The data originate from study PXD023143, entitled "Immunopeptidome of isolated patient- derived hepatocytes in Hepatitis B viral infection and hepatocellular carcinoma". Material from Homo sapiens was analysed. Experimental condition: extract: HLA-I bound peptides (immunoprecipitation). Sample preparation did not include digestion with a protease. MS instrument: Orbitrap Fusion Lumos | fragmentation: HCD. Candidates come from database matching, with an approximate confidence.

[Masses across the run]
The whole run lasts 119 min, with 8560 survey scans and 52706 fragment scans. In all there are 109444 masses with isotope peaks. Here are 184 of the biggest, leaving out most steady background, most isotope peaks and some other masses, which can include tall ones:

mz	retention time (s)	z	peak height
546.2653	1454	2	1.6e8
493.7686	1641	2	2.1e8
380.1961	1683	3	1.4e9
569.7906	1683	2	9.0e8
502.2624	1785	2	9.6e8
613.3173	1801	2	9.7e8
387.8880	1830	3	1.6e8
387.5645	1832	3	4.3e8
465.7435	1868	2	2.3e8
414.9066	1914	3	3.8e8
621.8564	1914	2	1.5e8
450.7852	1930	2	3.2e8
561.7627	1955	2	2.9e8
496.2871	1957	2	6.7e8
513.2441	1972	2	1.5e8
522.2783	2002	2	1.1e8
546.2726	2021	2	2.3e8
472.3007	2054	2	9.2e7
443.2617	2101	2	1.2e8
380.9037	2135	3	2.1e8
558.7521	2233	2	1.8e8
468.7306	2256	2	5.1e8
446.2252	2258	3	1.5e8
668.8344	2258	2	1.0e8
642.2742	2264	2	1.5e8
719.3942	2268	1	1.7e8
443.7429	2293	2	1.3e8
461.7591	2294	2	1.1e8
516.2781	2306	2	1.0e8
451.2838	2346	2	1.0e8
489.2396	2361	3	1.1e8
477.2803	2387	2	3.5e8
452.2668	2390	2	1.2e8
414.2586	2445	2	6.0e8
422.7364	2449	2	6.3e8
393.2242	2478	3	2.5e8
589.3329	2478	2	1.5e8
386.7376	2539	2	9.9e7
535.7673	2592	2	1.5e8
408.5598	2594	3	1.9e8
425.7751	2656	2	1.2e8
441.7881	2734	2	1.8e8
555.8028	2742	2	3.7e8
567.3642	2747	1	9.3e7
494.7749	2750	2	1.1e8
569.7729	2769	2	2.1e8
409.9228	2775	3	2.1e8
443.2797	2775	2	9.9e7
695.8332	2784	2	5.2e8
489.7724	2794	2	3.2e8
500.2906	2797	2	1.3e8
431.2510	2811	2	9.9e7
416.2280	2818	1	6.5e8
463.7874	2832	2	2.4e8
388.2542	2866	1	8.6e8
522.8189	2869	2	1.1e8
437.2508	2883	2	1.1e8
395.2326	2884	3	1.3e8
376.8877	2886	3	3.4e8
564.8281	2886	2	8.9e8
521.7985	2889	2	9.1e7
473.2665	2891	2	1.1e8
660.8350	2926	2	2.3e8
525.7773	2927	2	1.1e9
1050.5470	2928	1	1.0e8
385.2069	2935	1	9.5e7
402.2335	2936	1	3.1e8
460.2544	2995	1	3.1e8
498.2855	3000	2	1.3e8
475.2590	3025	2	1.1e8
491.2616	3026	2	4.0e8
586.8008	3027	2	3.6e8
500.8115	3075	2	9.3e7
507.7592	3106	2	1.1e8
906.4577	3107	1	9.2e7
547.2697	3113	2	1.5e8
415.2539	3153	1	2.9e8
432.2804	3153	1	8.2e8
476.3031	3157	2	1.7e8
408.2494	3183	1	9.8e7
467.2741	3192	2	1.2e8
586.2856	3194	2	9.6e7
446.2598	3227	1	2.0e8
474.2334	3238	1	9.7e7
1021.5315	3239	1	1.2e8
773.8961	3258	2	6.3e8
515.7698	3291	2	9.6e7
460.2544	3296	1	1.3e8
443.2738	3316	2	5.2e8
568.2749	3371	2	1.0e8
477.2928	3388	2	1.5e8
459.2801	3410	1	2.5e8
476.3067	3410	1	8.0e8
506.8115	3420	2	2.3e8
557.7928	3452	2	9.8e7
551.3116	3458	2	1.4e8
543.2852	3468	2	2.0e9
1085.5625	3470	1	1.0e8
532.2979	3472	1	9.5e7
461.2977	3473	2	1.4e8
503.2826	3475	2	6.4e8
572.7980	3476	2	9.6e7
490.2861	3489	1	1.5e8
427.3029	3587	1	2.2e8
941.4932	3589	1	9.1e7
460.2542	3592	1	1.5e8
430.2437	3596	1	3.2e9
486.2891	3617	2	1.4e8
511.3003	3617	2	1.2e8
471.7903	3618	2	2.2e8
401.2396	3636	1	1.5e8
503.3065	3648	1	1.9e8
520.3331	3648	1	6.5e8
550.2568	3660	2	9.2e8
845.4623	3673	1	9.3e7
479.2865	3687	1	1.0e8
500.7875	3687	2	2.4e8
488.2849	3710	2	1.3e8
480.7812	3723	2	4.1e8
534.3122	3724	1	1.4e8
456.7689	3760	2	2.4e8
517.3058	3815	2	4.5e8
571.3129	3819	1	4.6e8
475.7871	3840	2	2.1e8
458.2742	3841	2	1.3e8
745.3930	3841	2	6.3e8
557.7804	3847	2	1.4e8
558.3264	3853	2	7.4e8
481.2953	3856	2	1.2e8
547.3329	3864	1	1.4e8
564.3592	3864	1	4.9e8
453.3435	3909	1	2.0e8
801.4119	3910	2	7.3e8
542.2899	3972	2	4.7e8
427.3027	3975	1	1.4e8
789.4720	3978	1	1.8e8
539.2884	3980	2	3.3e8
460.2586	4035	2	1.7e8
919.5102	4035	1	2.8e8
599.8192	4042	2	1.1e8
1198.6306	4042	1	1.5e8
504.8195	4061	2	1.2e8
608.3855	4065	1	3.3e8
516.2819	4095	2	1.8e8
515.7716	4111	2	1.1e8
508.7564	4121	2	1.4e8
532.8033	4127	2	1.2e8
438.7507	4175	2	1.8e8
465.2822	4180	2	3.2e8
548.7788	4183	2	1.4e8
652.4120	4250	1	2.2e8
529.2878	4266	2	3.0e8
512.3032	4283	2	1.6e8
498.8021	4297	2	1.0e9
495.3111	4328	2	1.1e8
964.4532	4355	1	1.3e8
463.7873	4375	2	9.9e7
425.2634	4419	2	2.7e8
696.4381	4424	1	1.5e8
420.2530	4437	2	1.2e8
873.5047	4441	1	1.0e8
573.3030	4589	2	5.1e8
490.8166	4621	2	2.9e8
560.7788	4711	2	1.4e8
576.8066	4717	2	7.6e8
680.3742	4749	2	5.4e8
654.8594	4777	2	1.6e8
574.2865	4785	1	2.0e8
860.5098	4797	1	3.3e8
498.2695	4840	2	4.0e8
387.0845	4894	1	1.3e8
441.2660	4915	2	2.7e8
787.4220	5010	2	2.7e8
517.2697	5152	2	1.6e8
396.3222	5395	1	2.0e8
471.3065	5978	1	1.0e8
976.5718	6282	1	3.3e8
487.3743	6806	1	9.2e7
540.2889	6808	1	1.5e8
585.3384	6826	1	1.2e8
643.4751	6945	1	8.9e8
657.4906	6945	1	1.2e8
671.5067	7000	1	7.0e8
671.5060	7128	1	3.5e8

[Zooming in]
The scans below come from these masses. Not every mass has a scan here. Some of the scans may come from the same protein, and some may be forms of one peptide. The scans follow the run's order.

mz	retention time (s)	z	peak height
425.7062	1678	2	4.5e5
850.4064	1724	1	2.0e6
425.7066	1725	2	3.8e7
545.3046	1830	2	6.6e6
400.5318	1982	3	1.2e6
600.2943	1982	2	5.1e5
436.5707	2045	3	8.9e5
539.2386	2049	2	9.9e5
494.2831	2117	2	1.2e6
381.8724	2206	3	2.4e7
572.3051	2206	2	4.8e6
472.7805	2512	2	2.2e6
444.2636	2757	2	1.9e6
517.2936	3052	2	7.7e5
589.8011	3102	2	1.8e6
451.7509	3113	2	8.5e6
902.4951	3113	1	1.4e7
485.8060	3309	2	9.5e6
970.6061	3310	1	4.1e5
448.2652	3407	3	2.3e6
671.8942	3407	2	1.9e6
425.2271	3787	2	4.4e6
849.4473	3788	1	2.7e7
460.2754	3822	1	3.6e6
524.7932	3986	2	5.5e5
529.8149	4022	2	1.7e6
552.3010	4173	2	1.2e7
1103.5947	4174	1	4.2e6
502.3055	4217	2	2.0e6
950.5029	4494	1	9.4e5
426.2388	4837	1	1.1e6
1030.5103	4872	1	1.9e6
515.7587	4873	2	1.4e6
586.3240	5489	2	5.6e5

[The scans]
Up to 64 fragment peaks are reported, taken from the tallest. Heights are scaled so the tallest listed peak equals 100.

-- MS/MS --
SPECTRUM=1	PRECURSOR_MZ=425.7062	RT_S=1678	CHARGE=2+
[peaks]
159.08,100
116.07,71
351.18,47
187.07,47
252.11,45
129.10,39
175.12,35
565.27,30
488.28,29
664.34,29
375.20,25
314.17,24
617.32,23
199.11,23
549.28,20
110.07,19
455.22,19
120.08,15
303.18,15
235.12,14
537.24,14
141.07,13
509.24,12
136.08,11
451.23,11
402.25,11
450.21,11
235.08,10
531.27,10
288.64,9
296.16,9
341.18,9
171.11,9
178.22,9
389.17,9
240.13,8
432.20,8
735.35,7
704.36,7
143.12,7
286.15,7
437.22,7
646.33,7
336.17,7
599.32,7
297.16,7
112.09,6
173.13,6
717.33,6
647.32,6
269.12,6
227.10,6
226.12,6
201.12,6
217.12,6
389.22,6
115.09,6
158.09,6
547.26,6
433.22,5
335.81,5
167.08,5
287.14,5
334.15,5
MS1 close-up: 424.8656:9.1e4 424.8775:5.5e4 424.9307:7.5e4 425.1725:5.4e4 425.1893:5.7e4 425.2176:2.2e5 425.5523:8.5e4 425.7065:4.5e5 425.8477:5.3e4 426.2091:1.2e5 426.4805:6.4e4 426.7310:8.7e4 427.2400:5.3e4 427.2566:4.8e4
Top hit: DAVNHPTP
Conf.: 99%
Protein: Cytokine-like nuclear factor N-PAC (GLYR1, Q49A26)
Annotated peaks: y1 +P 116.07; y2 +T 217.12; y3 +P 314.17; y4 +H 451.23; y4 2+ 226.12; y5 +N 565.27; y6 +V 664.34; b2 +DA 187.07; b5 +VNH 537.24; b5 2+ 269.12; b7 +PT 735.35; y2-H2O 199.11; y3-H2O 296.16; y4-H2O 433.22; y5-H2O 547.26; y6-H2O 646.33; b7-H2O 717.33; a2 159.08; a5 509.24; int(AV-CO) 143.12; int(AV) 171.11; int(HP) 235.12; int(NH) 252.11; int(HPT) 336.17; int(VNH) 351.18; int(NHPT) 450.21; Imm-H 110.07

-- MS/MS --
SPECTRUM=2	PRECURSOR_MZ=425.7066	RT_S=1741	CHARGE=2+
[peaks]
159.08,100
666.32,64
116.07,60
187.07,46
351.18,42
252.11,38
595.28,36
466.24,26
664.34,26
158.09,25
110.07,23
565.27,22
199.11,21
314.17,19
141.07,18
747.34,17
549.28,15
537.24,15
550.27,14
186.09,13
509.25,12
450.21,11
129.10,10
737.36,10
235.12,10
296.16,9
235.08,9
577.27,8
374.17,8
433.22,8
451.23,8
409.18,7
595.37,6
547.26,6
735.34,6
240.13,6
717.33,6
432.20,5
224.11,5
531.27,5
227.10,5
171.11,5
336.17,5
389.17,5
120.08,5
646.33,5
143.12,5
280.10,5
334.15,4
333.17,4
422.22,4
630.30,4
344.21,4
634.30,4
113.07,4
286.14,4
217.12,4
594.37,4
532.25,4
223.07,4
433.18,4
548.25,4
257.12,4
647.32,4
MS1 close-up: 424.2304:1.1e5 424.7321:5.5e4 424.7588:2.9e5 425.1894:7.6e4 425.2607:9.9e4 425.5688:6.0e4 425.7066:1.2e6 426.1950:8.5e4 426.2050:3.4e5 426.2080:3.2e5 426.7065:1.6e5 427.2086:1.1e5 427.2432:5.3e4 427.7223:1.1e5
The same precursor as scan 1. Shared peaks include scan 1's b5, b7, y1, y2, y3, y4, y5 and y6.
Top hit: DAVNHPTP
Conf.: 99%
Protein: Cytokine-like nuclear factor N-PAC (GLYR1, Q49A26)
Annotated peaks: y1 +P 116.07; y2 +T 217.12; y3 +P 314.17; y4 +H 451.23; y5 +N 565.27; y6 +V 664.34; b2 +DA 187.07; b3 +V 286.14; b5 +NH 537.24; b6 +P 634.30; b7 +T 735.34; y2-H2O 199.11; y3-H2O 296.16; y4-H2O 433.22; y5-H2O 547.26; y5-NH3 548.25; y6-H2O 646.33; y6-NH3 647.32; b7-H2O 717.33; a2 159.08; a5 509.25; int(AV-CO) 143.12; int(AV) 171.11; int(NH-CO) 224.11; int(HP) 235.12; int(NH) 252.11; int(HPT) 336.17; int(VNH) 351.18; int(AVNH) 422.22; int(NHPT) 450.21; Imm-H 110.07

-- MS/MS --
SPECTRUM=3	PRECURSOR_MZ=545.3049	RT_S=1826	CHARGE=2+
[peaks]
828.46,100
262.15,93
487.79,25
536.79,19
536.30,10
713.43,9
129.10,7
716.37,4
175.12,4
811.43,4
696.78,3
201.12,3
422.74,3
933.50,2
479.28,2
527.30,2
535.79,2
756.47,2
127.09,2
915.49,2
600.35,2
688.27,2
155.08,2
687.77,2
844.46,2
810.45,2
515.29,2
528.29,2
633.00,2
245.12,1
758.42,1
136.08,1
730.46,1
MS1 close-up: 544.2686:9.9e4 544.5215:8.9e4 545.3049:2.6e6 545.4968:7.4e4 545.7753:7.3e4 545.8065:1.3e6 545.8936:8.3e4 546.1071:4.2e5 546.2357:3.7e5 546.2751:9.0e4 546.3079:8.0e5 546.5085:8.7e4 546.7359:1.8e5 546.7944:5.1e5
Top hit: DLKSRLDSR
Conf.: 99%
Protein: Hydroxymethylglutaryl-CoA synthase, cytoplasmic (HMGCS1, Q01581)
Annotated peaks: y1 +R 175.12; y2 +S 262.15; y8 2+ 487.79; b5 600.35; b6 +L 713.43; b7 +D 828.46; b8 +S 915.49; y2-NH3 245.12; y6-NH3 716.37; y7-NH3 844.46; y7-NH3 2+ 422.74; y8-NH3 2+ 479.28; b7-H2O 810.45; b7-NH3 811.43; a2 201.12; p-H2O 2+ 536.30; p-NH3 2+ 536.79

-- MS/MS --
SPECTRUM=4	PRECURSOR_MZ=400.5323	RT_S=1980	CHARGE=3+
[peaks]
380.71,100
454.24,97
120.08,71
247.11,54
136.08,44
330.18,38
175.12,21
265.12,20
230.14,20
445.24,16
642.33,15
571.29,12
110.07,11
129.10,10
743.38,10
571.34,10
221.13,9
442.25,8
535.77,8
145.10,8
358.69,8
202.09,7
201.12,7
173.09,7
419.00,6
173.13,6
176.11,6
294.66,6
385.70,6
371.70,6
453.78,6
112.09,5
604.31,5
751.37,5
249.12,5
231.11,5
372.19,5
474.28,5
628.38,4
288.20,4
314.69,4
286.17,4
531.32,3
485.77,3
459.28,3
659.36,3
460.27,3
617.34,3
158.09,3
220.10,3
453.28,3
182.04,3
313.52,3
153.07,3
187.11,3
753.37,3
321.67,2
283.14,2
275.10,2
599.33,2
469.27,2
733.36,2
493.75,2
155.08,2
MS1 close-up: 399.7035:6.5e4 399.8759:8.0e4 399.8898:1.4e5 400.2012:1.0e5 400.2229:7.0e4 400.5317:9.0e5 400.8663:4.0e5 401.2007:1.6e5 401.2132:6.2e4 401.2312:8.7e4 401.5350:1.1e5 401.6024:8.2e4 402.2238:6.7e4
Top hit: EYFTAEQRR
Conf.: 99%
Protein: Plectin (PLEC, Q15149)
Annotated peaks: y1 +R 175.12; y3 +QR 459.28; y3 2+ 230.14; y4 2+ +E 294.66; y5 +A 659.36; y5 2+ 330.18; y6 2+ +T 380.71; y7 2+ +F 454.24; y8 2+ +Y 535.77; y1-NH3 158.09; y3-NH3 442.25; y4-NH3 571.29; y5-NH3 642.33; y5-NH3 2+ 321.67; y6-NH3 743.38; y6-H2O 2+ 371.70; y6-NH3 2+ 372.19; y7-H2O 2+ 445.24; b2-H2O 275.10; a2 265.12; int(TA-CO) 145.10; int(TA-H2O) 155.08; int(TA) 173.09; int(FT-CO) 221.13; int(FT-H2O) 231.11; int(FT) 249.12; Imm-R-NH3 112.09; Imm-F 120.08; Imm-Y 136.08

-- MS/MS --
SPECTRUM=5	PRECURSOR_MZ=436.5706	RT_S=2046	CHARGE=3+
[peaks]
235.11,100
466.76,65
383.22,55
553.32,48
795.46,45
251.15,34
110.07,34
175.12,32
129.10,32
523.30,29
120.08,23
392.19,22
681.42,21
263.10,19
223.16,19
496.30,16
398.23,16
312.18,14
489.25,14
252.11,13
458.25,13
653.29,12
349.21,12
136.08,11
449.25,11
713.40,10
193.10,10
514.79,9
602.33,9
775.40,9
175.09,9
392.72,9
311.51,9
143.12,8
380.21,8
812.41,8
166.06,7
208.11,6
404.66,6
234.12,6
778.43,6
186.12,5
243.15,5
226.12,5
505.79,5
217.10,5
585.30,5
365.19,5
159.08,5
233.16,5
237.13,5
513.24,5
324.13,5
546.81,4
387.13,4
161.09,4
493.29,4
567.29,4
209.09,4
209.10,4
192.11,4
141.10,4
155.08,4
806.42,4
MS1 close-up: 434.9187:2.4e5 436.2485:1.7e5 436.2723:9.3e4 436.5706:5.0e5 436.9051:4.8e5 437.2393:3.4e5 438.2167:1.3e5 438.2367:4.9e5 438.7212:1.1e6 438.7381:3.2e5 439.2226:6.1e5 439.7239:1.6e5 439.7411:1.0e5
Top hit: DFLHNKGIAHR
Conf.: 99%
Protein: MAP kinase-interacting serine/threonine-protein kinase 2 (MKNK2, Q9HBH9)
Annotated peaks: y1 +R 175.12; y2 +H 312.18; y3 +A 383.22; y3 2+ 192.11; y4 +I 496.30; y5 +G 553.32; y6 +K 681.42; y7 +N 795.46; y7 2+ 398.23; y8 2+ +H 466.76; y8 3+ 311.51; y9 2+ +L 523.30; y9 3+ 349.21; b2 +DF 263.10; b4 +LH 513.24; b7 +NKG 812.41; b10 2+ +IAH 567.29; y7-NH3 778.43; y8-NH3 2+ 458.25; y9-NH3 2+ 514.79; a2 235.11; int(KG) 186.12; int(AH) 209.10; int(LH-CO) 223.16; int(NK) 243.15; int(LH) 251.15; int(HN) 252.11; int(LHN) 365.19; int(HNK) 380.21; int(LHNK) 493.29; Imm-H 110.07; Imm-F 120.08

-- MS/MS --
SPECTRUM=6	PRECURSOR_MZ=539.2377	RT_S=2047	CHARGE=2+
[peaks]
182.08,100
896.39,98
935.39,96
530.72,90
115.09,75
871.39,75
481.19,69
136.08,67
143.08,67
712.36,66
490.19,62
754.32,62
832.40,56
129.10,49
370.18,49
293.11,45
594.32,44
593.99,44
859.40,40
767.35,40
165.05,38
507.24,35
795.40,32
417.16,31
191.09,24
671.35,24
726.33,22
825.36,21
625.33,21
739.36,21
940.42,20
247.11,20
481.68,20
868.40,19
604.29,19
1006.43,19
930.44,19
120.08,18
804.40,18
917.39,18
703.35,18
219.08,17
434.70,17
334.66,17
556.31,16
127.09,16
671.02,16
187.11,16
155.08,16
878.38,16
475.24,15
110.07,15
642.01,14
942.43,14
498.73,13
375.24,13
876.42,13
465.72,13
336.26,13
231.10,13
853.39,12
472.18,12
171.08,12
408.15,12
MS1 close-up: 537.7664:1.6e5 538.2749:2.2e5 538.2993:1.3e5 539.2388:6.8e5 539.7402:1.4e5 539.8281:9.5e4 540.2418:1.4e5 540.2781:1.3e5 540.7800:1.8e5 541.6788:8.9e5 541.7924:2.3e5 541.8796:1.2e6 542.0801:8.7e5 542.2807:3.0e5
Top hit: AAGTRM(+15.99)YEY
Conf.: 99%
Protein: Structural maintenance of chromosomes protein 2 (SMC2, O95347)
Annotated peaks: y1 +Y 182.08; y6 878.38; y7 +G 935.39; y8 +A 1006.43; b2 +AA 143.08; b6 604.29; b7 +Y 767.35; b8 +E 896.39; y2-H2O 293.11; y7-CH4SO 871.39; y7-H2O 917.39; y8-CH4SO 942.43; b7-CH4SO 703.35; b8-CH4SO 832.40; a2 115.09; a7 739.36; a8 868.40; p-CH4SO 2+ 507.24; p-NH3 2+ 530.72; Imm-Y 136.08

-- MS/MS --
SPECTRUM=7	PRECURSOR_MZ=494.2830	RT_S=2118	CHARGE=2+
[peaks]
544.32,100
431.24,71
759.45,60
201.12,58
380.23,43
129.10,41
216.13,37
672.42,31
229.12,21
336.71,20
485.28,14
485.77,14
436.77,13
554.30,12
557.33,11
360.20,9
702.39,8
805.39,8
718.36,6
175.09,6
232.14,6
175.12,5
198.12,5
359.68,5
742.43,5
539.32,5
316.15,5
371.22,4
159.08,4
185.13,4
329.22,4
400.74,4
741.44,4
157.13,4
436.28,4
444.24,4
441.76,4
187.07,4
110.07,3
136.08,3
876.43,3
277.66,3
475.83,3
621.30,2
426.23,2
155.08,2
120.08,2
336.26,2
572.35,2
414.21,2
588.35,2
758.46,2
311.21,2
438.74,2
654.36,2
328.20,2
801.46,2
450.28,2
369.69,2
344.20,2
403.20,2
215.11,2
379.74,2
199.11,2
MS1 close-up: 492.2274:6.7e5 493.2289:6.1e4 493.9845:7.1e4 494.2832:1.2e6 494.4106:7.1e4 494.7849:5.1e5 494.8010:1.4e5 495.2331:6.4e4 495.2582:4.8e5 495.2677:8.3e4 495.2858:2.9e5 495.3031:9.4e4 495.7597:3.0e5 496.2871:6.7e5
Top hit: DLSKIAQGR
Conf.: 99%
Protein: Brefeldin A-inhibited guanine nucleotide-exchange protein 2 (ARFGEF2, Q9Y6D5) (or a close relative)
Annotated peaks: y1 +R 175.12; y2 +G 232.14; y3 +Q 360.20; y4 +A 431.24; y5 +I 544.32; y6 +K 672.42; y6 2+ 336.71; y7 +S 759.45; y7 2+ 380.23; y8 2+ +L 436.77; b2 +DL 229.12; b3 +S 316.15; b4 +K 444.24; b5 +I 557.33; y2-NH3 215.11; y4-NH3 414.21; y6-NH3 2+ 328.20; y7-H2O 741.44; y7-NH3 742.43; y7-H2O 2+ 371.22; b4-H2O 426.23; b5-H2O 539.32; a2 201.12; p-H2O 2+ 485.28; p-NH3 2+ 485.77; int(SK-H2O) 198.12; int(SK) 216.13; int(LSK-H2O) 311.21; int(LSK) 329.22
Probable second peptide in the scan: LASPVRAEM(+15.99) [z=2] - b2 185.13; y5 621.30; y6 718.36; y7 805.39; y8 876.43

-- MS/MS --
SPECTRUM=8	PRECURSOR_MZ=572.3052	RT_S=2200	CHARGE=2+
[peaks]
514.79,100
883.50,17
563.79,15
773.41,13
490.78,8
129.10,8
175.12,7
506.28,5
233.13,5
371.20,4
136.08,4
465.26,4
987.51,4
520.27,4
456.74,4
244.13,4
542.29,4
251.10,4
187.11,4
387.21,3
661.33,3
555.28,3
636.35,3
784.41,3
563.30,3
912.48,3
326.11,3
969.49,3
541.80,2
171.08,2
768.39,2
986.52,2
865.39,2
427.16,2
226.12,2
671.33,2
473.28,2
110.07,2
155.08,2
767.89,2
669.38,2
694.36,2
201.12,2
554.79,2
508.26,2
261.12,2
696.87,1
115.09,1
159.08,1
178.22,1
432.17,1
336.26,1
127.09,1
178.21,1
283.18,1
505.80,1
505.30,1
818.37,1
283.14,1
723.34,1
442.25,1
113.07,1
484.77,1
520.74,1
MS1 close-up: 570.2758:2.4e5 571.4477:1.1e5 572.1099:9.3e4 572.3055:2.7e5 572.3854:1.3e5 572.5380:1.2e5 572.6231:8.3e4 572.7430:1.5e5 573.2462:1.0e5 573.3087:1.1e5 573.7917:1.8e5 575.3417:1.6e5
Top hit: DVRHYLQGR
Conf.: 99%
Protein: Plectin (PLEC, Q15149)
Annotated peaks: y1 +R 175.12; y4 +LQG 473.28; y5 +Y 636.35; y6 +H 773.41; y6 2+ 387.21; y7 2+ +R 465.26; y8 2+ +V 514.79; b3 +DVR 371.20; b4 +H 508.26; b5 +Y 671.33; b6 +L 784.41; b7 +Q 912.48; b7 2+ 456.74; b8 +G 969.49; y8-NH3 2+ 506.28; a2 187.11; p-H2O 2+ 563.30; p-NH3 2+ 563.79; Imm-H 110.07; Imm-Y 136.08

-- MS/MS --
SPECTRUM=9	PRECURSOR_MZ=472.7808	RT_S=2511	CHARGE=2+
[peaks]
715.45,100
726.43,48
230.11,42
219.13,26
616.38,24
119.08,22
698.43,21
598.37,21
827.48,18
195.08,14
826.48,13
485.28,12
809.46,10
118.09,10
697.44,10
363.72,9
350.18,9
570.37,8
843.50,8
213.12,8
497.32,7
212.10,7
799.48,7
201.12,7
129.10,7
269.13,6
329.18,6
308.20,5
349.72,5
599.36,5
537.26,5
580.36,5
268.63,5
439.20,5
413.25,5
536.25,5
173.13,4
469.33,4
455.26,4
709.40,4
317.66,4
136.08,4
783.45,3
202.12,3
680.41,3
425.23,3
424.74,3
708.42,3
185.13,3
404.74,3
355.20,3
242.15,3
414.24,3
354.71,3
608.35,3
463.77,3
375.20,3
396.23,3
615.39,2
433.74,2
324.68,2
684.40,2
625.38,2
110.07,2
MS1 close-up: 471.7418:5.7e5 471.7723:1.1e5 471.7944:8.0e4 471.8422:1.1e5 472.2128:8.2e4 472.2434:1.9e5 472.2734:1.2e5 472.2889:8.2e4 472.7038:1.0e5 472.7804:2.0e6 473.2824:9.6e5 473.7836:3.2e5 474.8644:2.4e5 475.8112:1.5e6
Top hit: TQVRIQTV
Conf.: 99%
Protein: Nuclear factor related to kappa-B-binding protein (NFRKB, Q6P4R8)
Annotated peaks: y1 +V 118.09; y2 +T 219.13; y5 +RIQ 616.38; y6 +V 715.45; y7 +Q 843.50; b2 +TQ 230.11; b3 +V 329.18; b4 +R 485.28; b5 +I 598.37; b6 +Q 726.43; b6 2+ 363.72; b7 +T 827.48; b7 2+ 414.24; y2-H2O 201.12; y6-H2O 697.44; y6-NH3 698.43; y7-NH3 826.48; y7-H2O 2+ 413.25; b2-H2O 212.10; b5-H2O 580.36; b6-H2O 708.42; b6-NH3 709.40; b6-H2O 2+ 354.71; b6-NH3 2+ 355.20; b7-H2O 809.46; a2 202.12; a5 570.37; a7 799.48; p-H2O 2+ 463.77; int(IQ) 242.15; int(QVRI) 497.32

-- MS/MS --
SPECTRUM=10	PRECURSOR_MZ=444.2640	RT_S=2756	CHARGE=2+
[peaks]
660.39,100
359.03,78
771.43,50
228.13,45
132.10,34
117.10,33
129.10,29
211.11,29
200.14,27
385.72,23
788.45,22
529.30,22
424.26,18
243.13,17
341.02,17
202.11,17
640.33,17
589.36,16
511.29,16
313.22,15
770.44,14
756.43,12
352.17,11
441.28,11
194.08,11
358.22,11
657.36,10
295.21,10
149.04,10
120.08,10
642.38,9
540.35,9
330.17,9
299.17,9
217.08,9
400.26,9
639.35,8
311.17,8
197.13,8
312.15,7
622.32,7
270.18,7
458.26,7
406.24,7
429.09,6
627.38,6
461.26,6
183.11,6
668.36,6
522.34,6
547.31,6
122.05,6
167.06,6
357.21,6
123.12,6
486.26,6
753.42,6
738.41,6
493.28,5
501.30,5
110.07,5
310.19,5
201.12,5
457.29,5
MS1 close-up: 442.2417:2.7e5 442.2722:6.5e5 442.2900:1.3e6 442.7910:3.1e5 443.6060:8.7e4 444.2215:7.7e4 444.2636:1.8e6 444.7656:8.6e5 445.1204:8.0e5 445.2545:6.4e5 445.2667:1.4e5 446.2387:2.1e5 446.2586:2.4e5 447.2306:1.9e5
Top hit: VQAKLSEL
Conf.: 99%
Protein: FK506-binding protein 15 (FKBP15, Q5T1M5)
Annotated peaks: y1 +L 132.10; y4 +LSE 461.26; y5 +K 589.36; y6 +A 660.39; y7 +Q 788.45; b2 +VQ 228.13; b3 +A 299.17; b5 +KL 540.35; b6 +S 627.38; b7 +E 756.43; y2-H2O 243.13; y3-H2O 330.17; y6-H2O 642.38; y7-H2O 770.44; y7-NH3 771.43; y7-H2O 2+ 385.72; b2-NH3 211.11; b5-H2O 522.34; b7-H2O 738.41; a2 200.14; int(LS-H2O) 183.11; int(LS) 201.12; int(SE) 217.08; int(AKL) 313.22; int(AKLS) 400.26; int(QAKL) 441.28; int(KLSE) 458.26

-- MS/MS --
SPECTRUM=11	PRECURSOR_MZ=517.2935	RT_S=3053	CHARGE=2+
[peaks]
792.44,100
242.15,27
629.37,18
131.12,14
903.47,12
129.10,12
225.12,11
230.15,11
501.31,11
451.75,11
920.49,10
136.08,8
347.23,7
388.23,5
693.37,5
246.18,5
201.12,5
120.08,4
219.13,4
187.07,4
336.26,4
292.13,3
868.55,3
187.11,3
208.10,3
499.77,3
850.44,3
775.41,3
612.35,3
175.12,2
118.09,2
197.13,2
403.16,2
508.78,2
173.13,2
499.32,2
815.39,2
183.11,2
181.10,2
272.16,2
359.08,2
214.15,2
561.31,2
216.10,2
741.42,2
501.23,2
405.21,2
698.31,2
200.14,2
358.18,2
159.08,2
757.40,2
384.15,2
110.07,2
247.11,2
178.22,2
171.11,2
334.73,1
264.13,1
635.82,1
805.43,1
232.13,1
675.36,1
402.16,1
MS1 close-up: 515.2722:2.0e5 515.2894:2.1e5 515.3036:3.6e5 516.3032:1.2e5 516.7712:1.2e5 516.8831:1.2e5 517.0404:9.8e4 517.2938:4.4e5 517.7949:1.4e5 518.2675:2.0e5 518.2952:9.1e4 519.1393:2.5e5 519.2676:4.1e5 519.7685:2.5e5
Top hit: LQYQLRNV
Conf.: 99%
Protein: Golgi phosphoprotein 3-like (GOLPH3L, Q9H4A5)
Annotated peaks: y1 +V 118.09; y2 +N 232.13; y3 +R 388.23; y4 +L 501.31; y5 +Q 629.37; y6 +Y 792.44; y7 +Q 920.49; b2 +LQ 242.15; b3 +Y 405.21; y5-NH3 612.35; y6-NH3 775.41; y7-NH3 903.47; b2-NH3 225.12; a2 214.15; p-NH3 2+ 508.78; int(QY-CO) 264.13; int(QY) 292.13; int(YQLR) 561.31; Imm-Y 136.08

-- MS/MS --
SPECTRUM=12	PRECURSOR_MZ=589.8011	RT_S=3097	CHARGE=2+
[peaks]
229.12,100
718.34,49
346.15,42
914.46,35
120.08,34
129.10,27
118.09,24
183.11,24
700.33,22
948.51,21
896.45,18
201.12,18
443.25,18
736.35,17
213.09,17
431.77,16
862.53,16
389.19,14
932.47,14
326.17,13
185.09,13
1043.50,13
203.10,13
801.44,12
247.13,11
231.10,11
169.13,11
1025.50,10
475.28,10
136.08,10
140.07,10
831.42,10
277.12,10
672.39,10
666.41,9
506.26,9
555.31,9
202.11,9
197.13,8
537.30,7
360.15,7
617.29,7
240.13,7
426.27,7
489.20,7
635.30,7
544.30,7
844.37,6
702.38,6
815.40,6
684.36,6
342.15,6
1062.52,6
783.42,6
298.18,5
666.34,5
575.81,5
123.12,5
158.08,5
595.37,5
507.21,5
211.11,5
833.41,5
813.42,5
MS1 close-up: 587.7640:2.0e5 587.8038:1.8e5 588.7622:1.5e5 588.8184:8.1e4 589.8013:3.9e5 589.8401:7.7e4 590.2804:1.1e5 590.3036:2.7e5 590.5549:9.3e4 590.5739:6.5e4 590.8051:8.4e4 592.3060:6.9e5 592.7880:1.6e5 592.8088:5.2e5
Top hit: ETFEKTPVEV
Conf.: 99%
Protein: Plectin (PLEC, Q15149)
Annotated peaks: y1 +V 118.09; y2 +E 247.13; y4 +PV 443.25; y5 +T 544.30; y6 +K 672.39; y7 +E 801.44; y8 +F 948.51; b2 +ET 231.10; b4 +FE 507.21; b5 +K 635.30; b6 +T 736.35; b7 +P 833.41; b8 +V 932.47; y2-H2O 229.12; y7-H2O 783.42; b2-H2O 213.09; b3-H2O 360.15; b4-H2O 489.20; b5-H2O 617.29; b6-H2O 718.34; b7-H2O 815.40; b8-H2O 914.46; b9-H2O 1043.50; a2 203.10; int(PV-CO) 169.13; int(PV) 197.13; int(FE) 277.12; int(TPV) 298.18; int(PVE) 326.17; int(KTPV) 426.27; int(TFEK) 506.26; Imm-F 120.08

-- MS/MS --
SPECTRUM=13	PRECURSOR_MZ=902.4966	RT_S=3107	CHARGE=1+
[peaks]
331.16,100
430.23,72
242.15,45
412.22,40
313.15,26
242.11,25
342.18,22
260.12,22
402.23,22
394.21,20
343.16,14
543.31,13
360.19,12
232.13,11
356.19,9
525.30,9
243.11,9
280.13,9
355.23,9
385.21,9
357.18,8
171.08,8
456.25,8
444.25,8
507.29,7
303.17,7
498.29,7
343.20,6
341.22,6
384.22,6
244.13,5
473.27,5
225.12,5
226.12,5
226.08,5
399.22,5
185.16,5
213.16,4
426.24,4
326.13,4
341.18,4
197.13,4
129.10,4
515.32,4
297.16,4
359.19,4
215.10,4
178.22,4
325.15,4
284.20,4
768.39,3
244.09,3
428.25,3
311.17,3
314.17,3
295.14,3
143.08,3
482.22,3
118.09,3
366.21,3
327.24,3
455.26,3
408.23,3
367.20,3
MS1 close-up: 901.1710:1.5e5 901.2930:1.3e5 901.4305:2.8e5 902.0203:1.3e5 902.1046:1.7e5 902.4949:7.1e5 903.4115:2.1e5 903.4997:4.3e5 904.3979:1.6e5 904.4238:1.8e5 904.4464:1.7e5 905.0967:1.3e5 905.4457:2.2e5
Top hit: STAAVIQNV
Conf.: 99%
Protein: Nuclear factor related to kappa-B-binding protein (NFRKB, Q6P4R8)
Annotated peaks: y1 +V 118.09; y2 +N 232.13; y3 +Q 360.19; y4 +I 473.27; b3 +STA 260.12; b4 +A 331.16; b5 +V 430.23; b6 +I 543.31; y3-H2O 342.18; y4-H2O 455.26; y4-NH3 456.25; b4-H2O 313.15; b5-H2O 412.22; b6-H2O 525.30; b8-NH3 768.39; a4 303.17; a5 402.23; a6 515.32; int(AA) 143.08; int(VI-CO) 185.16; int(VI) 213.16; int(TAA-H2O) 226.12; int(IQ) 242.15; int(QN) 243.11; int(TAA) 244.13; int(AVI) 284.20; int(VIQ) 341.22; int(TAAV) 343.20; int(AAVI) 355.23; int(IQN) 356.19

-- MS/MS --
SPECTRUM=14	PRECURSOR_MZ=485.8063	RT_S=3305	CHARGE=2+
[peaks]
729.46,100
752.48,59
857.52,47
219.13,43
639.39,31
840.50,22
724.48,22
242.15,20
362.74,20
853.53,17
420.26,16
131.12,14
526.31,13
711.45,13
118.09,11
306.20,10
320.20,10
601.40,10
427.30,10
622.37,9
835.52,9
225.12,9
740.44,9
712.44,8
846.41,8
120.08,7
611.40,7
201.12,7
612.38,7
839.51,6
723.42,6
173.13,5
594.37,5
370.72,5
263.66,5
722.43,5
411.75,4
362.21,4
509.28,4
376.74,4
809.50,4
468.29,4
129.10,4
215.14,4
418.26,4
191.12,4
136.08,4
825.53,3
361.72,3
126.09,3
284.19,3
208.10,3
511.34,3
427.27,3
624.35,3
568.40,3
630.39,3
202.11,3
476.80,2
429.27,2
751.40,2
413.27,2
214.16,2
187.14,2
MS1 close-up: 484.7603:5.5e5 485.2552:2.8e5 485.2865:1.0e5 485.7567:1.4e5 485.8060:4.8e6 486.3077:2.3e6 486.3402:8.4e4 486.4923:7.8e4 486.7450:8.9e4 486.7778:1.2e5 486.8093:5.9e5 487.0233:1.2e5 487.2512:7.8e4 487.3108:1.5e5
Top hit: IQQRLLTV
Conf.: 99%
Protein: Brefeldin A-inhibited guanine nucleotide-exchange protein 2 (ARFGEF2, Q9Y6D5)
Annotated peaks: y1 +V 118.09; y2 +T 219.13; y5 +RLL 601.40; y6 +Q 729.46; y7 +Q 857.52; y7 2+ 429.27; b2 +IQ 242.15; b4 +QR 526.31; b4 2+ 263.66; b5 +L 639.39; b5 2+ 320.20; b6 +L 752.48; b6 2+ 376.74; b7 +T 853.53; b7 2+ 427.27; y2-H2O 201.12; y6-H2O 711.45; y6-NH3 712.44; y7-H2O 839.51; y7-NH3 840.50; y7-H2O 2+ 420.26; b2-NH3 225.12; b4-NH3 509.28; b5-NH3 622.37; b7-H2O 835.52; b7-H2O 2+ 418.26; a2 214.16; a5 611.40; a6 724.48; a7 825.53; p-H2O 2+ 476.80; int(LT-CO) 187.14; int(LT) 215.14; int(QRLL) 511.34

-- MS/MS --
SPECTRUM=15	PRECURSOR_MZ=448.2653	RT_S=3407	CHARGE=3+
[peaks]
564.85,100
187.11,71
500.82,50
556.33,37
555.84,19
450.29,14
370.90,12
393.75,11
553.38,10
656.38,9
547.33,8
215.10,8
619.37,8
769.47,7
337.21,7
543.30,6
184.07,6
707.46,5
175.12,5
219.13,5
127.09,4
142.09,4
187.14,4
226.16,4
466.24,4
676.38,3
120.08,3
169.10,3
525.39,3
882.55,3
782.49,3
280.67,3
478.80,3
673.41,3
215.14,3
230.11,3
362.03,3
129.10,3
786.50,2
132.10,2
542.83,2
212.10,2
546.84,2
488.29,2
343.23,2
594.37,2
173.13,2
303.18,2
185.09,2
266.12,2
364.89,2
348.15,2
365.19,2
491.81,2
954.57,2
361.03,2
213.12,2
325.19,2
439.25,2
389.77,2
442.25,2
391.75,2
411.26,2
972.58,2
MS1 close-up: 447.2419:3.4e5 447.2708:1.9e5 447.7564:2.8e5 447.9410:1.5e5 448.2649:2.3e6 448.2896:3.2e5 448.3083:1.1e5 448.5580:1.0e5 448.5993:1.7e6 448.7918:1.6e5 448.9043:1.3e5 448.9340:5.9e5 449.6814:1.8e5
Top hit: DVQTLLLTRQR
Conf.: 99%
Protein: Sterile alpha motif domain-containing protein 9-like (SAMD9L, Q8IVG5)
Annotated peaks: y1 +R 175.12; y2 +Q 303.18; y4 2+ +TR 280.67; y5 +L 673.41; y5 2+ 337.21; y6 +L 786.50; y6 2+ 393.75; y7 2+ +L 450.29; y8 2+ +T 500.82; y9 2+ +Q 564.85; b2 +DV 215.10; y3-NH3 442.25; y4-NH3 543.30; y5-NH3 656.38; y6-NH3 769.47; y7-NH3 882.55; y8-H2O 2+ 491.81; y9-H2O 2+ 555.84; y9-NH3 2+ 556.33; a2 187.11; int(TL-CO) 187.14; int(QT-H2O) 212.10; int(TL) 215.14; int(QT) 230.11

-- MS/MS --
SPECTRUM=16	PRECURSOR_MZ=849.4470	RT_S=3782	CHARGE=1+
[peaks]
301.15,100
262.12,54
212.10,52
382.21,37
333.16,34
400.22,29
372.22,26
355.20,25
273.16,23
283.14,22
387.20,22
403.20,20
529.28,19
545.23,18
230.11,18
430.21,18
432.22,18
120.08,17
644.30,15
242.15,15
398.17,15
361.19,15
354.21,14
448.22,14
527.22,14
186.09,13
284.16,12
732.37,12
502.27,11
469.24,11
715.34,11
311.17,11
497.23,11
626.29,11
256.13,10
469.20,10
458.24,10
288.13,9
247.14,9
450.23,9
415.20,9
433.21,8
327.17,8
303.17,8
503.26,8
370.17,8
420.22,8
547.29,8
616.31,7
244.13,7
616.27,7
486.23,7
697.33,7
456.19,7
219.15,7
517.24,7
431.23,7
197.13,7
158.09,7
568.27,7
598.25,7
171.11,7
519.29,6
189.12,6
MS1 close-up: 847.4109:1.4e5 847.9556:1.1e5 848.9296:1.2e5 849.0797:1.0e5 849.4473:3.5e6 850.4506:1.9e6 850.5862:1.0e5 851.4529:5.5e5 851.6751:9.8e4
Top hit: GTAAVFNAV
Conf.: 99%
Protein: Hydroxymethylglutaryl-CoA synthase, cytoplasmic (HMGCS1, Q01581)
Annotated peaks: y2 +AV 189.12; y3 +N 303.17; y4 +F 450.23; b3 +GTA 230.11; b4 +A 301.15; b5 +V 400.22; b6 +F 547.29; b8 +NA 732.37; y2-H2O 171.11; y4-H2O 432.22; y4-NH3 433.21; b4-H2O 283.14; b5-H2O 382.21; b6-H2O 529.28; b7-NH3 644.30; b8-NH3 715.34; a4 273.16; a5 372.22; a6 519.29; int(AAV) 242.15; int(TAA) 244.13; int(FNA) 333.16; int(VFN) 361.19; Imm-F 120.08

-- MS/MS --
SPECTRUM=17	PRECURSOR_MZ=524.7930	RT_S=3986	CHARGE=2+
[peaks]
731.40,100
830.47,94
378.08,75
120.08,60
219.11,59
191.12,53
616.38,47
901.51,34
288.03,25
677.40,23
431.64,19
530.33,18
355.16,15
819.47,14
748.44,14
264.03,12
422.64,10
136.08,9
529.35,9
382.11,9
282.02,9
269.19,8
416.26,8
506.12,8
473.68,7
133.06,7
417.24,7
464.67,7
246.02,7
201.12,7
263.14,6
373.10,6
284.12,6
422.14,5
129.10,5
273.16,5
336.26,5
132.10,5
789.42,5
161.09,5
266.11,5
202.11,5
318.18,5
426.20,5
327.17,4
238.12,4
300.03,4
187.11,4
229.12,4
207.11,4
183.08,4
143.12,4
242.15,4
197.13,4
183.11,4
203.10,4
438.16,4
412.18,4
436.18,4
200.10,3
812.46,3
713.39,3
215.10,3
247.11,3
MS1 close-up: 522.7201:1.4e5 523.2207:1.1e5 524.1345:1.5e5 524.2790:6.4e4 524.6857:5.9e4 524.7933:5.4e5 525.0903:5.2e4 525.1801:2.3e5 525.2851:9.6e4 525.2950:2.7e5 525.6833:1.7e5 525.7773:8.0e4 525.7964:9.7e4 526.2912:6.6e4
Top hit: FAVDSLRQL
Conf.: 99%
Protein: Brefeldin A-inhibited guanine nucleotide-exchange protein 2 (ARFGEF2, Q9Y6D5) (or a close relative)
Annotated peaks: y1 +L 132.10; y3 +RQ 416.26; y4 +L 529.35; y5 +S 616.38; y6 +D 731.40; y7 +V 830.47; y8 +A 901.51; b2 +FA 219.11; b3 +V 318.18; b7 789.42; y2-H2O 242.15; y6-H2O 713.39; y7-H2O 812.46; a2 191.12; int(SL-H2O) 183.11; int(VD-CO) 187.11; int(SL) 201.12; int(VD) 215.10; Imm-F 120.08

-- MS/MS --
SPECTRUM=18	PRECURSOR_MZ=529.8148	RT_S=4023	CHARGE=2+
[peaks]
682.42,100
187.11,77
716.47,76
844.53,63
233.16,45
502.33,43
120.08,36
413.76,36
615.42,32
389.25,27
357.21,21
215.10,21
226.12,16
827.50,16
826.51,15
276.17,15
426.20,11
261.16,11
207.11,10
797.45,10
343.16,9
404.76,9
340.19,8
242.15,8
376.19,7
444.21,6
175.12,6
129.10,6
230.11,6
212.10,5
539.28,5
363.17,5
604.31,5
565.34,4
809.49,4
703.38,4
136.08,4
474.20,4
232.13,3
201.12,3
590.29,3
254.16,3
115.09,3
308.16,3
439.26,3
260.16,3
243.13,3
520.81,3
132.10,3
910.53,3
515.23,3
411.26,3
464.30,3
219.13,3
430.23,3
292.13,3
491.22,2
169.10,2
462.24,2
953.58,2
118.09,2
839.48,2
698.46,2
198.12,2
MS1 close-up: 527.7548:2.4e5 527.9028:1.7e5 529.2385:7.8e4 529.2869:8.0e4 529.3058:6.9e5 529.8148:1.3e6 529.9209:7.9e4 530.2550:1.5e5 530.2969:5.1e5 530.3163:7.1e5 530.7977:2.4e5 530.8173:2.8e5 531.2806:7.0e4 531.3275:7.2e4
Compared with scan 15, the neutral mass is about 284.16 Da lighter. Recurring here: scan 15's b2 and y1. Moved by the same mass: that scan's y5 to 389.25 (y3 here), y6 to 502.33 (y4 here).
Top hit: DVQTLLLTR
Conf.: 99%
Protein: Sterile alpha motif domain-containing protein 9-like (SAMD9L, Q8IVG5)
Annotated peaks: y1 +R 175.12; y2 +T 276.17; y3 +L 389.25; y4 +L 502.33; y5 +L 615.42; y6 +T 716.47; y7 +Q 844.53; b2 +DV 215.10; b3 +Q 343.16; b4 +T 444.21; y6-H2O 698.46; y7-H2O 826.51; y7-NH3 827.50; y7-H2O 2+ 413.76; b4-H2O 426.20; b5-H2O 539.28; a2 187.11; p-H2O 2+ 520.81; int(QT-H2O) 212.10; int(QT) 230.11

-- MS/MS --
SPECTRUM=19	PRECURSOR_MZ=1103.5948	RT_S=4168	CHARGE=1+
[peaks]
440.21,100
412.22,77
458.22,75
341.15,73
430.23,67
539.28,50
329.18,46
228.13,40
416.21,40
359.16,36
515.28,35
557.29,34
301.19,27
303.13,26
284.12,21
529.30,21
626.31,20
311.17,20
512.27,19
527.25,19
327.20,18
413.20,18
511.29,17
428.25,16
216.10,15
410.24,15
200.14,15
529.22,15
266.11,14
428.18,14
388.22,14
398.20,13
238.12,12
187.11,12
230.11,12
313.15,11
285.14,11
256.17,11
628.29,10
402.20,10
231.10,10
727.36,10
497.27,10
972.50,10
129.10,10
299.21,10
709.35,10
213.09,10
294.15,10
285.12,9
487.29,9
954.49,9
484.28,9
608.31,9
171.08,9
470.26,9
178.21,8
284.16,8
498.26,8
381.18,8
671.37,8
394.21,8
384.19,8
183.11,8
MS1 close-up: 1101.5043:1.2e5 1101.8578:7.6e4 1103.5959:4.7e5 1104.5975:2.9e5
Top hit: ETAGVVSTNLI
Conf.: 99%
Protein: HLA class II histocompatibility antigen, DP beta 1 chain (HLA-DPB1, P04440)
Annotated peaks: b2 +ET 231.10; b4 +AG 359.16; b5 +V 458.22; b6 +V 557.29; b10 972.50; y5-H2O 529.30; b5-H2O 440.21; b6-H2O 539.28; b7-H2O 626.31; b8-H2O 727.36; b10-H2O 954.49; a5 430.23; int(AGV) 228.13; int(TAG) 230.11; int(GVV) 256.17; int(STN-H2O) 285.12; int(STN) 303.13; int(TNL-H2O) 311.17; int(AGVV) 327.20; int(TNL) 329.18; int(VSTN) 402.20; int(STNL) 416.21

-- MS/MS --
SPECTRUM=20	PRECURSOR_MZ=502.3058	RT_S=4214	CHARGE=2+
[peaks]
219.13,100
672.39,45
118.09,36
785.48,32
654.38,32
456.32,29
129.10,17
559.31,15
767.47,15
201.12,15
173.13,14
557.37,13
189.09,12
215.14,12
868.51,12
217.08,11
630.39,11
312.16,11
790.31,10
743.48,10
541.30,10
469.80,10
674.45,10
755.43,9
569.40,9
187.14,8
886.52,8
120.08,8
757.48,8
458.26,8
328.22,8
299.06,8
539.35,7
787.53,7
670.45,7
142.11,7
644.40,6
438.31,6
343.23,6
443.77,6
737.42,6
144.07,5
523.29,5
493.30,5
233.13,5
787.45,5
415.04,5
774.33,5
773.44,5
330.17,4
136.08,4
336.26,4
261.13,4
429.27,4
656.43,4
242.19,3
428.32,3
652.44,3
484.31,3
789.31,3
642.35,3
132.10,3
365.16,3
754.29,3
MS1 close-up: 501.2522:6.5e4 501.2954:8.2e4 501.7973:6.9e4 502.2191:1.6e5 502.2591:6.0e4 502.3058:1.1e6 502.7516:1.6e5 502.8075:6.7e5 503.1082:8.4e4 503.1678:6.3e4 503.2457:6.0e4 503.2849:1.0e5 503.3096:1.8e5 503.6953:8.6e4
Top hit: DTIKTLITV
Conf.: 99%
Protein: Brefeldin A-inhibited guanine nucleotide-exchange protein 2 (ARFGEF2, Q9Y6D5) (or a close relative)
Annotated peaks: y1 +V 118.09; y2 +T 219.13; y6 674.45; y7 +I 787.53; b2 +DT 217.08; b3 +I 330.17; b4 +K 458.26; b5 +T 559.31; b6 +L 672.39; b7 +I 785.48; b8 +T 886.52; b8 2+ 443.77; y2-H2O 201.12; y6-H2O 656.43; b3-H2O 312.16; b5-H2O 541.30; b6-H2O 654.38; b7-H2O 767.47; b8-H2O 868.51; a2 189.09; a6 644.40; a7 757.48; p-H2O 2+ 493.30; int(TI-CO) 187.14; int(TI) 215.14; int(IK) 242.19; int(TLI) 328.22; int(TIK) 343.23; int(TLIT) 429.27; int(IKTL) 456.32

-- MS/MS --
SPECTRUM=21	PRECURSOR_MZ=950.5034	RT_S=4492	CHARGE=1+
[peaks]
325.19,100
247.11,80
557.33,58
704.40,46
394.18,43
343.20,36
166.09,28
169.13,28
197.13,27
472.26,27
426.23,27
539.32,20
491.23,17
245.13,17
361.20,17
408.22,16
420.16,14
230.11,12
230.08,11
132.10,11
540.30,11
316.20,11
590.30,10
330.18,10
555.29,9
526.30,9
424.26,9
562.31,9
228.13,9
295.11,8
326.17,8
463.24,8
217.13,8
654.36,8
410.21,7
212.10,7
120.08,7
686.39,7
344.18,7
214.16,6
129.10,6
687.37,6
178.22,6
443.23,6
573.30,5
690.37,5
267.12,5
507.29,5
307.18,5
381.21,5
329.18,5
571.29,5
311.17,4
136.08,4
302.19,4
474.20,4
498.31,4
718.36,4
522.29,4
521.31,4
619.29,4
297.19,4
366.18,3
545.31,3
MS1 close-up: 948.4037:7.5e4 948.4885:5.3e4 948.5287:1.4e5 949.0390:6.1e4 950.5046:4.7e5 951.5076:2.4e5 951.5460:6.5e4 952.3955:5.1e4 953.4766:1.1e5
Top hit: VM(+15.99)FPVQTI
Conf.: 99%
Protein: BLOC-2 complex member HPS5 (HPS5, Q9UPZ3)
Annotated peaks: y1 +I 132.10; y3 +QT 361.20; y5 +PV 557.33; y6 +F 704.40; b2 +VM(+15.99) 247.11; b3 +F 394.18; b4 +P 491.23; b5 +V 590.30; b6 +Q 718.36; y3-H2O 343.20; y5-H2O 539.32; y5-NH3 540.30; y6-H2O 686.39; y6-NH3 687.37; b3-CH4SO 330.18; b5-CH4SO 526.30; b6-CH4SO 654.36; a3 366.18; a4 463.24; a5 562.31; a6 690.37; int(VQT-H2O) 311.17; int(PVQ) 325.19; int(VQT) 329.18; int(PVQT) 426.23; int(FPVQ) 472.26; Imm-F 120.08

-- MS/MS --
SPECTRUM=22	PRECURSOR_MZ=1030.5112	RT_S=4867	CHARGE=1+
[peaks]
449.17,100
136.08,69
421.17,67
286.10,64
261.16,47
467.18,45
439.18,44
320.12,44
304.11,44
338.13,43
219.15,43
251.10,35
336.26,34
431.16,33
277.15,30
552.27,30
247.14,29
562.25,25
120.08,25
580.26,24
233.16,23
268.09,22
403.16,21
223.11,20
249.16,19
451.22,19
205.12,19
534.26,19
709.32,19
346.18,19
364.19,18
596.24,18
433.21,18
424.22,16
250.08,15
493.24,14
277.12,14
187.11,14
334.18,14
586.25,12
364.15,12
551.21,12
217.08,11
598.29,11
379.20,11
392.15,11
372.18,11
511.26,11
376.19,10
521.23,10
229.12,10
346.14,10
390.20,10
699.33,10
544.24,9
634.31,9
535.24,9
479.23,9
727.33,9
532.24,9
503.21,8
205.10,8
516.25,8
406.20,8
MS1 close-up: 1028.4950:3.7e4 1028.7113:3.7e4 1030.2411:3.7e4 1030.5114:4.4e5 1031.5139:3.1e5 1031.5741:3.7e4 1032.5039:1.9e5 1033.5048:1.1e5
Top hit: ESSYIFVSV
Conf.: 95%
Protein: Phosphatidylinositol 4,5-bisphosphate 3-kinase catalytic subunit alpha isoform (PIK3CA, P42336)
Annotated peaks: y2 +SV 205.12; b2 +ES 217.08; b3 +S 304.11; b4 +Y 467.18; b5 +I 580.26; b6 +F 727.33; y2-H2O 187.11; b4-H2O 449.17; b5-H2O 562.25; b6-H2O 709.32; a4 439.18; a5 552.27; a6 699.33; int(SSY-H2O) 320.12; int(FVS) 334.18; int(SSY) 338.13; int(SYI-H2O) 346.18; int(SYI) 364.19; int(YIF) 424.22; int(SSYI) 451.22; int(SYIF) 511.26; Imm-F 120.08; Imm-Y 136.08

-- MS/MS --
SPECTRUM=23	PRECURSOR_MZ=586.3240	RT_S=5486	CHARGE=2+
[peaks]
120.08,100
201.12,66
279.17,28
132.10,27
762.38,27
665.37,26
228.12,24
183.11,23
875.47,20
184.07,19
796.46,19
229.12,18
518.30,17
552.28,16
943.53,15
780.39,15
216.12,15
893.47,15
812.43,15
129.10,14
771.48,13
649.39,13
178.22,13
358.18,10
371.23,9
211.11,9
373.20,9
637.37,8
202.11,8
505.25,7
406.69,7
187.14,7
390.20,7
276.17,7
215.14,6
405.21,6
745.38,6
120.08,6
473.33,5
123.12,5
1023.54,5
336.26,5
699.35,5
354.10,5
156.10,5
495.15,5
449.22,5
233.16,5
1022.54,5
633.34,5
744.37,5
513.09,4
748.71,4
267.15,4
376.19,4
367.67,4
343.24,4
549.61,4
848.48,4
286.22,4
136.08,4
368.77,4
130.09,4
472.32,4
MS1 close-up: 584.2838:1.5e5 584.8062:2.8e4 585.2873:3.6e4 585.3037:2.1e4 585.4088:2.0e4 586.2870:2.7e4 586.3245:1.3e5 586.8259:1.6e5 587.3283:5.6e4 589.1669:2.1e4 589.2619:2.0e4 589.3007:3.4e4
Top hit: EVFFKEIFL
Conf.: 99%
Protein: Brefeldin A-inhibited guanine nucleotide-exchange protein 2 (ARFGEF2, Q9Y6D5) (or a close relative)
Annotated peaks: y1 +L 132.10; y2 +F 279.17; y5 +KEI 649.39; y6 +F 796.46; y7 +F 943.53; b2 +EV 229.12; b3 +F 376.19; b6 +FKE 780.39; b7 +I 893.47; b2-H2O 211.11; b3-H2O 358.18; b4-H2O 505.25; b5-H2O 633.34; b6-H2O 762.38; b7-H2O 875.47; b8-H2O 1022.54; a2 201.12; int(FK) 276.17; int(KEI) 371.23; int(EIF) 390.20; int(FKE) 405.21; int(FKEI) 518.30; int(FFKE) 552.28; Imm-F 120.08; b8-H2O isotope 1023.54

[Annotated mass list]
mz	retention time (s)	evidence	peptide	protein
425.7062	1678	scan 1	DAVNHPTP	GLYR1
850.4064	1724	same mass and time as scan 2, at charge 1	DAVNHPTP	GLYR1
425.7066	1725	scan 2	DAVNHPTP	GLYR1
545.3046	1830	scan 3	DLKSRLDSR	HMGCS1
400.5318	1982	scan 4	EYFTAEQRR	PLEC
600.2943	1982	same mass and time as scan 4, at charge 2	EYFTAEQRR	PLEC
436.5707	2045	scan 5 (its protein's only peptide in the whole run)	DFLHNKGIAHR	MKNK2 (rests on one peptide)
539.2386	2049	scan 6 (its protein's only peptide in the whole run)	AAGTRM(+15.99)YEY	SMC2 (rests on one peptide)
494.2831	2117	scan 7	DLSKIAQGR	ARFGEF2 (or a close relative)
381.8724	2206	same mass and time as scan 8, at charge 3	DVRHYLQGR	PLEC
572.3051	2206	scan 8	DVRHYLQGR	PLEC
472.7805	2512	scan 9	TQVRIQTV	NFRKB
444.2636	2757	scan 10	VQAKLSEL	FKBP15
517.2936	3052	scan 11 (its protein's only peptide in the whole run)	LQYQLRNV	GOLPH3L (rests on one peptide)
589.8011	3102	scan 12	ETFEKTPVEV	PLEC
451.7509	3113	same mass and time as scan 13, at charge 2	STAAVIQNV	NFRKB
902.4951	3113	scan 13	STAAVIQNV	NFRKB
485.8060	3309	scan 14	IQQRLLTV	ARFGEF2
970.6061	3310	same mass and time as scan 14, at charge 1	IQQRLLTV	ARFGEF2
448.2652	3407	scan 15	DVQTLLLTRQR	SAMD9L
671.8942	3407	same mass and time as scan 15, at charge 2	DVQTLLLTRQR	SAMD9L
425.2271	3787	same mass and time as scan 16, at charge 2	GTAAVFNAV	HMGCS1
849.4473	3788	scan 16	GTAAVFNAV	HMGCS1
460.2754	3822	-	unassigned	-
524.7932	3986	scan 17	FAVDSLRQL	ARFGEF2 (or a close relative)
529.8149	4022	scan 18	DVQTLLLTR	SAMD9L
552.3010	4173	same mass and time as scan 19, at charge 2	ETAGVVSTNLI	HLA-DPB1
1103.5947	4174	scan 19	ETAGVVSTNLI	HLA-DPB1
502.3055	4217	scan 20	DTIKTLITV	ARFGEF2 (or a close relative)
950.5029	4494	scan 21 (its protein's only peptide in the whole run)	VM(+15.99)FPVQTI	HPS5 (rests on one peptide)
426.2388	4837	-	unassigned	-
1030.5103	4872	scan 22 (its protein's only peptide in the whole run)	ESSYIFVSV	PIK3CA (rests on one peptide)
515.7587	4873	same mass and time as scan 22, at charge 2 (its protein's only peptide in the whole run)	ESSYIFVSV	PIK3CA (rests on one peptide)
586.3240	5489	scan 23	EVFFKEIFL	ARFGEF2 (or a close relative)

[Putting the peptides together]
- Scans 3 and 16: 2 peptides of Hydroxymethylglutaryl-CoA synthase, cytoplasmic (HMGCS1, Q01581). These scans cover residues 132-140 and 407-415 of its 520 residues.
- Scans 4, 8 and 12: 3 peptides of Plectin (PLEC, Q15149). These scans cover residues 2824-2832, 3068-3076 and 3369-3378 of its 4684 residues.
- Scans 7, 14, 17, 20 and 23: 5 peptides of Brefeldin A-inhibited guanine nucleotide-exchange protein 2 (ARFGEF2, Q9Y6D5). These scans cover residues 475-483, 536-544, 969-977, 1156-1164 and 1682-1689 of its 1785 residues. 4 of the peptides could also come from a close relative.
- Scans 9 and 13: 2 peptides of Nuclear factor related to kappa-B-binding protein (NFRKB, Q6P4R8). These scans cover residues 905-913 and 1257-1264 of its 1299 residues.
- Scans 15 and 18: 2 peptides of Sterile alpha motif domain-containing protein 9-like (SAMD9L, Q8IVG5). These scans cover residues 1034-1044 of its 1584 residues.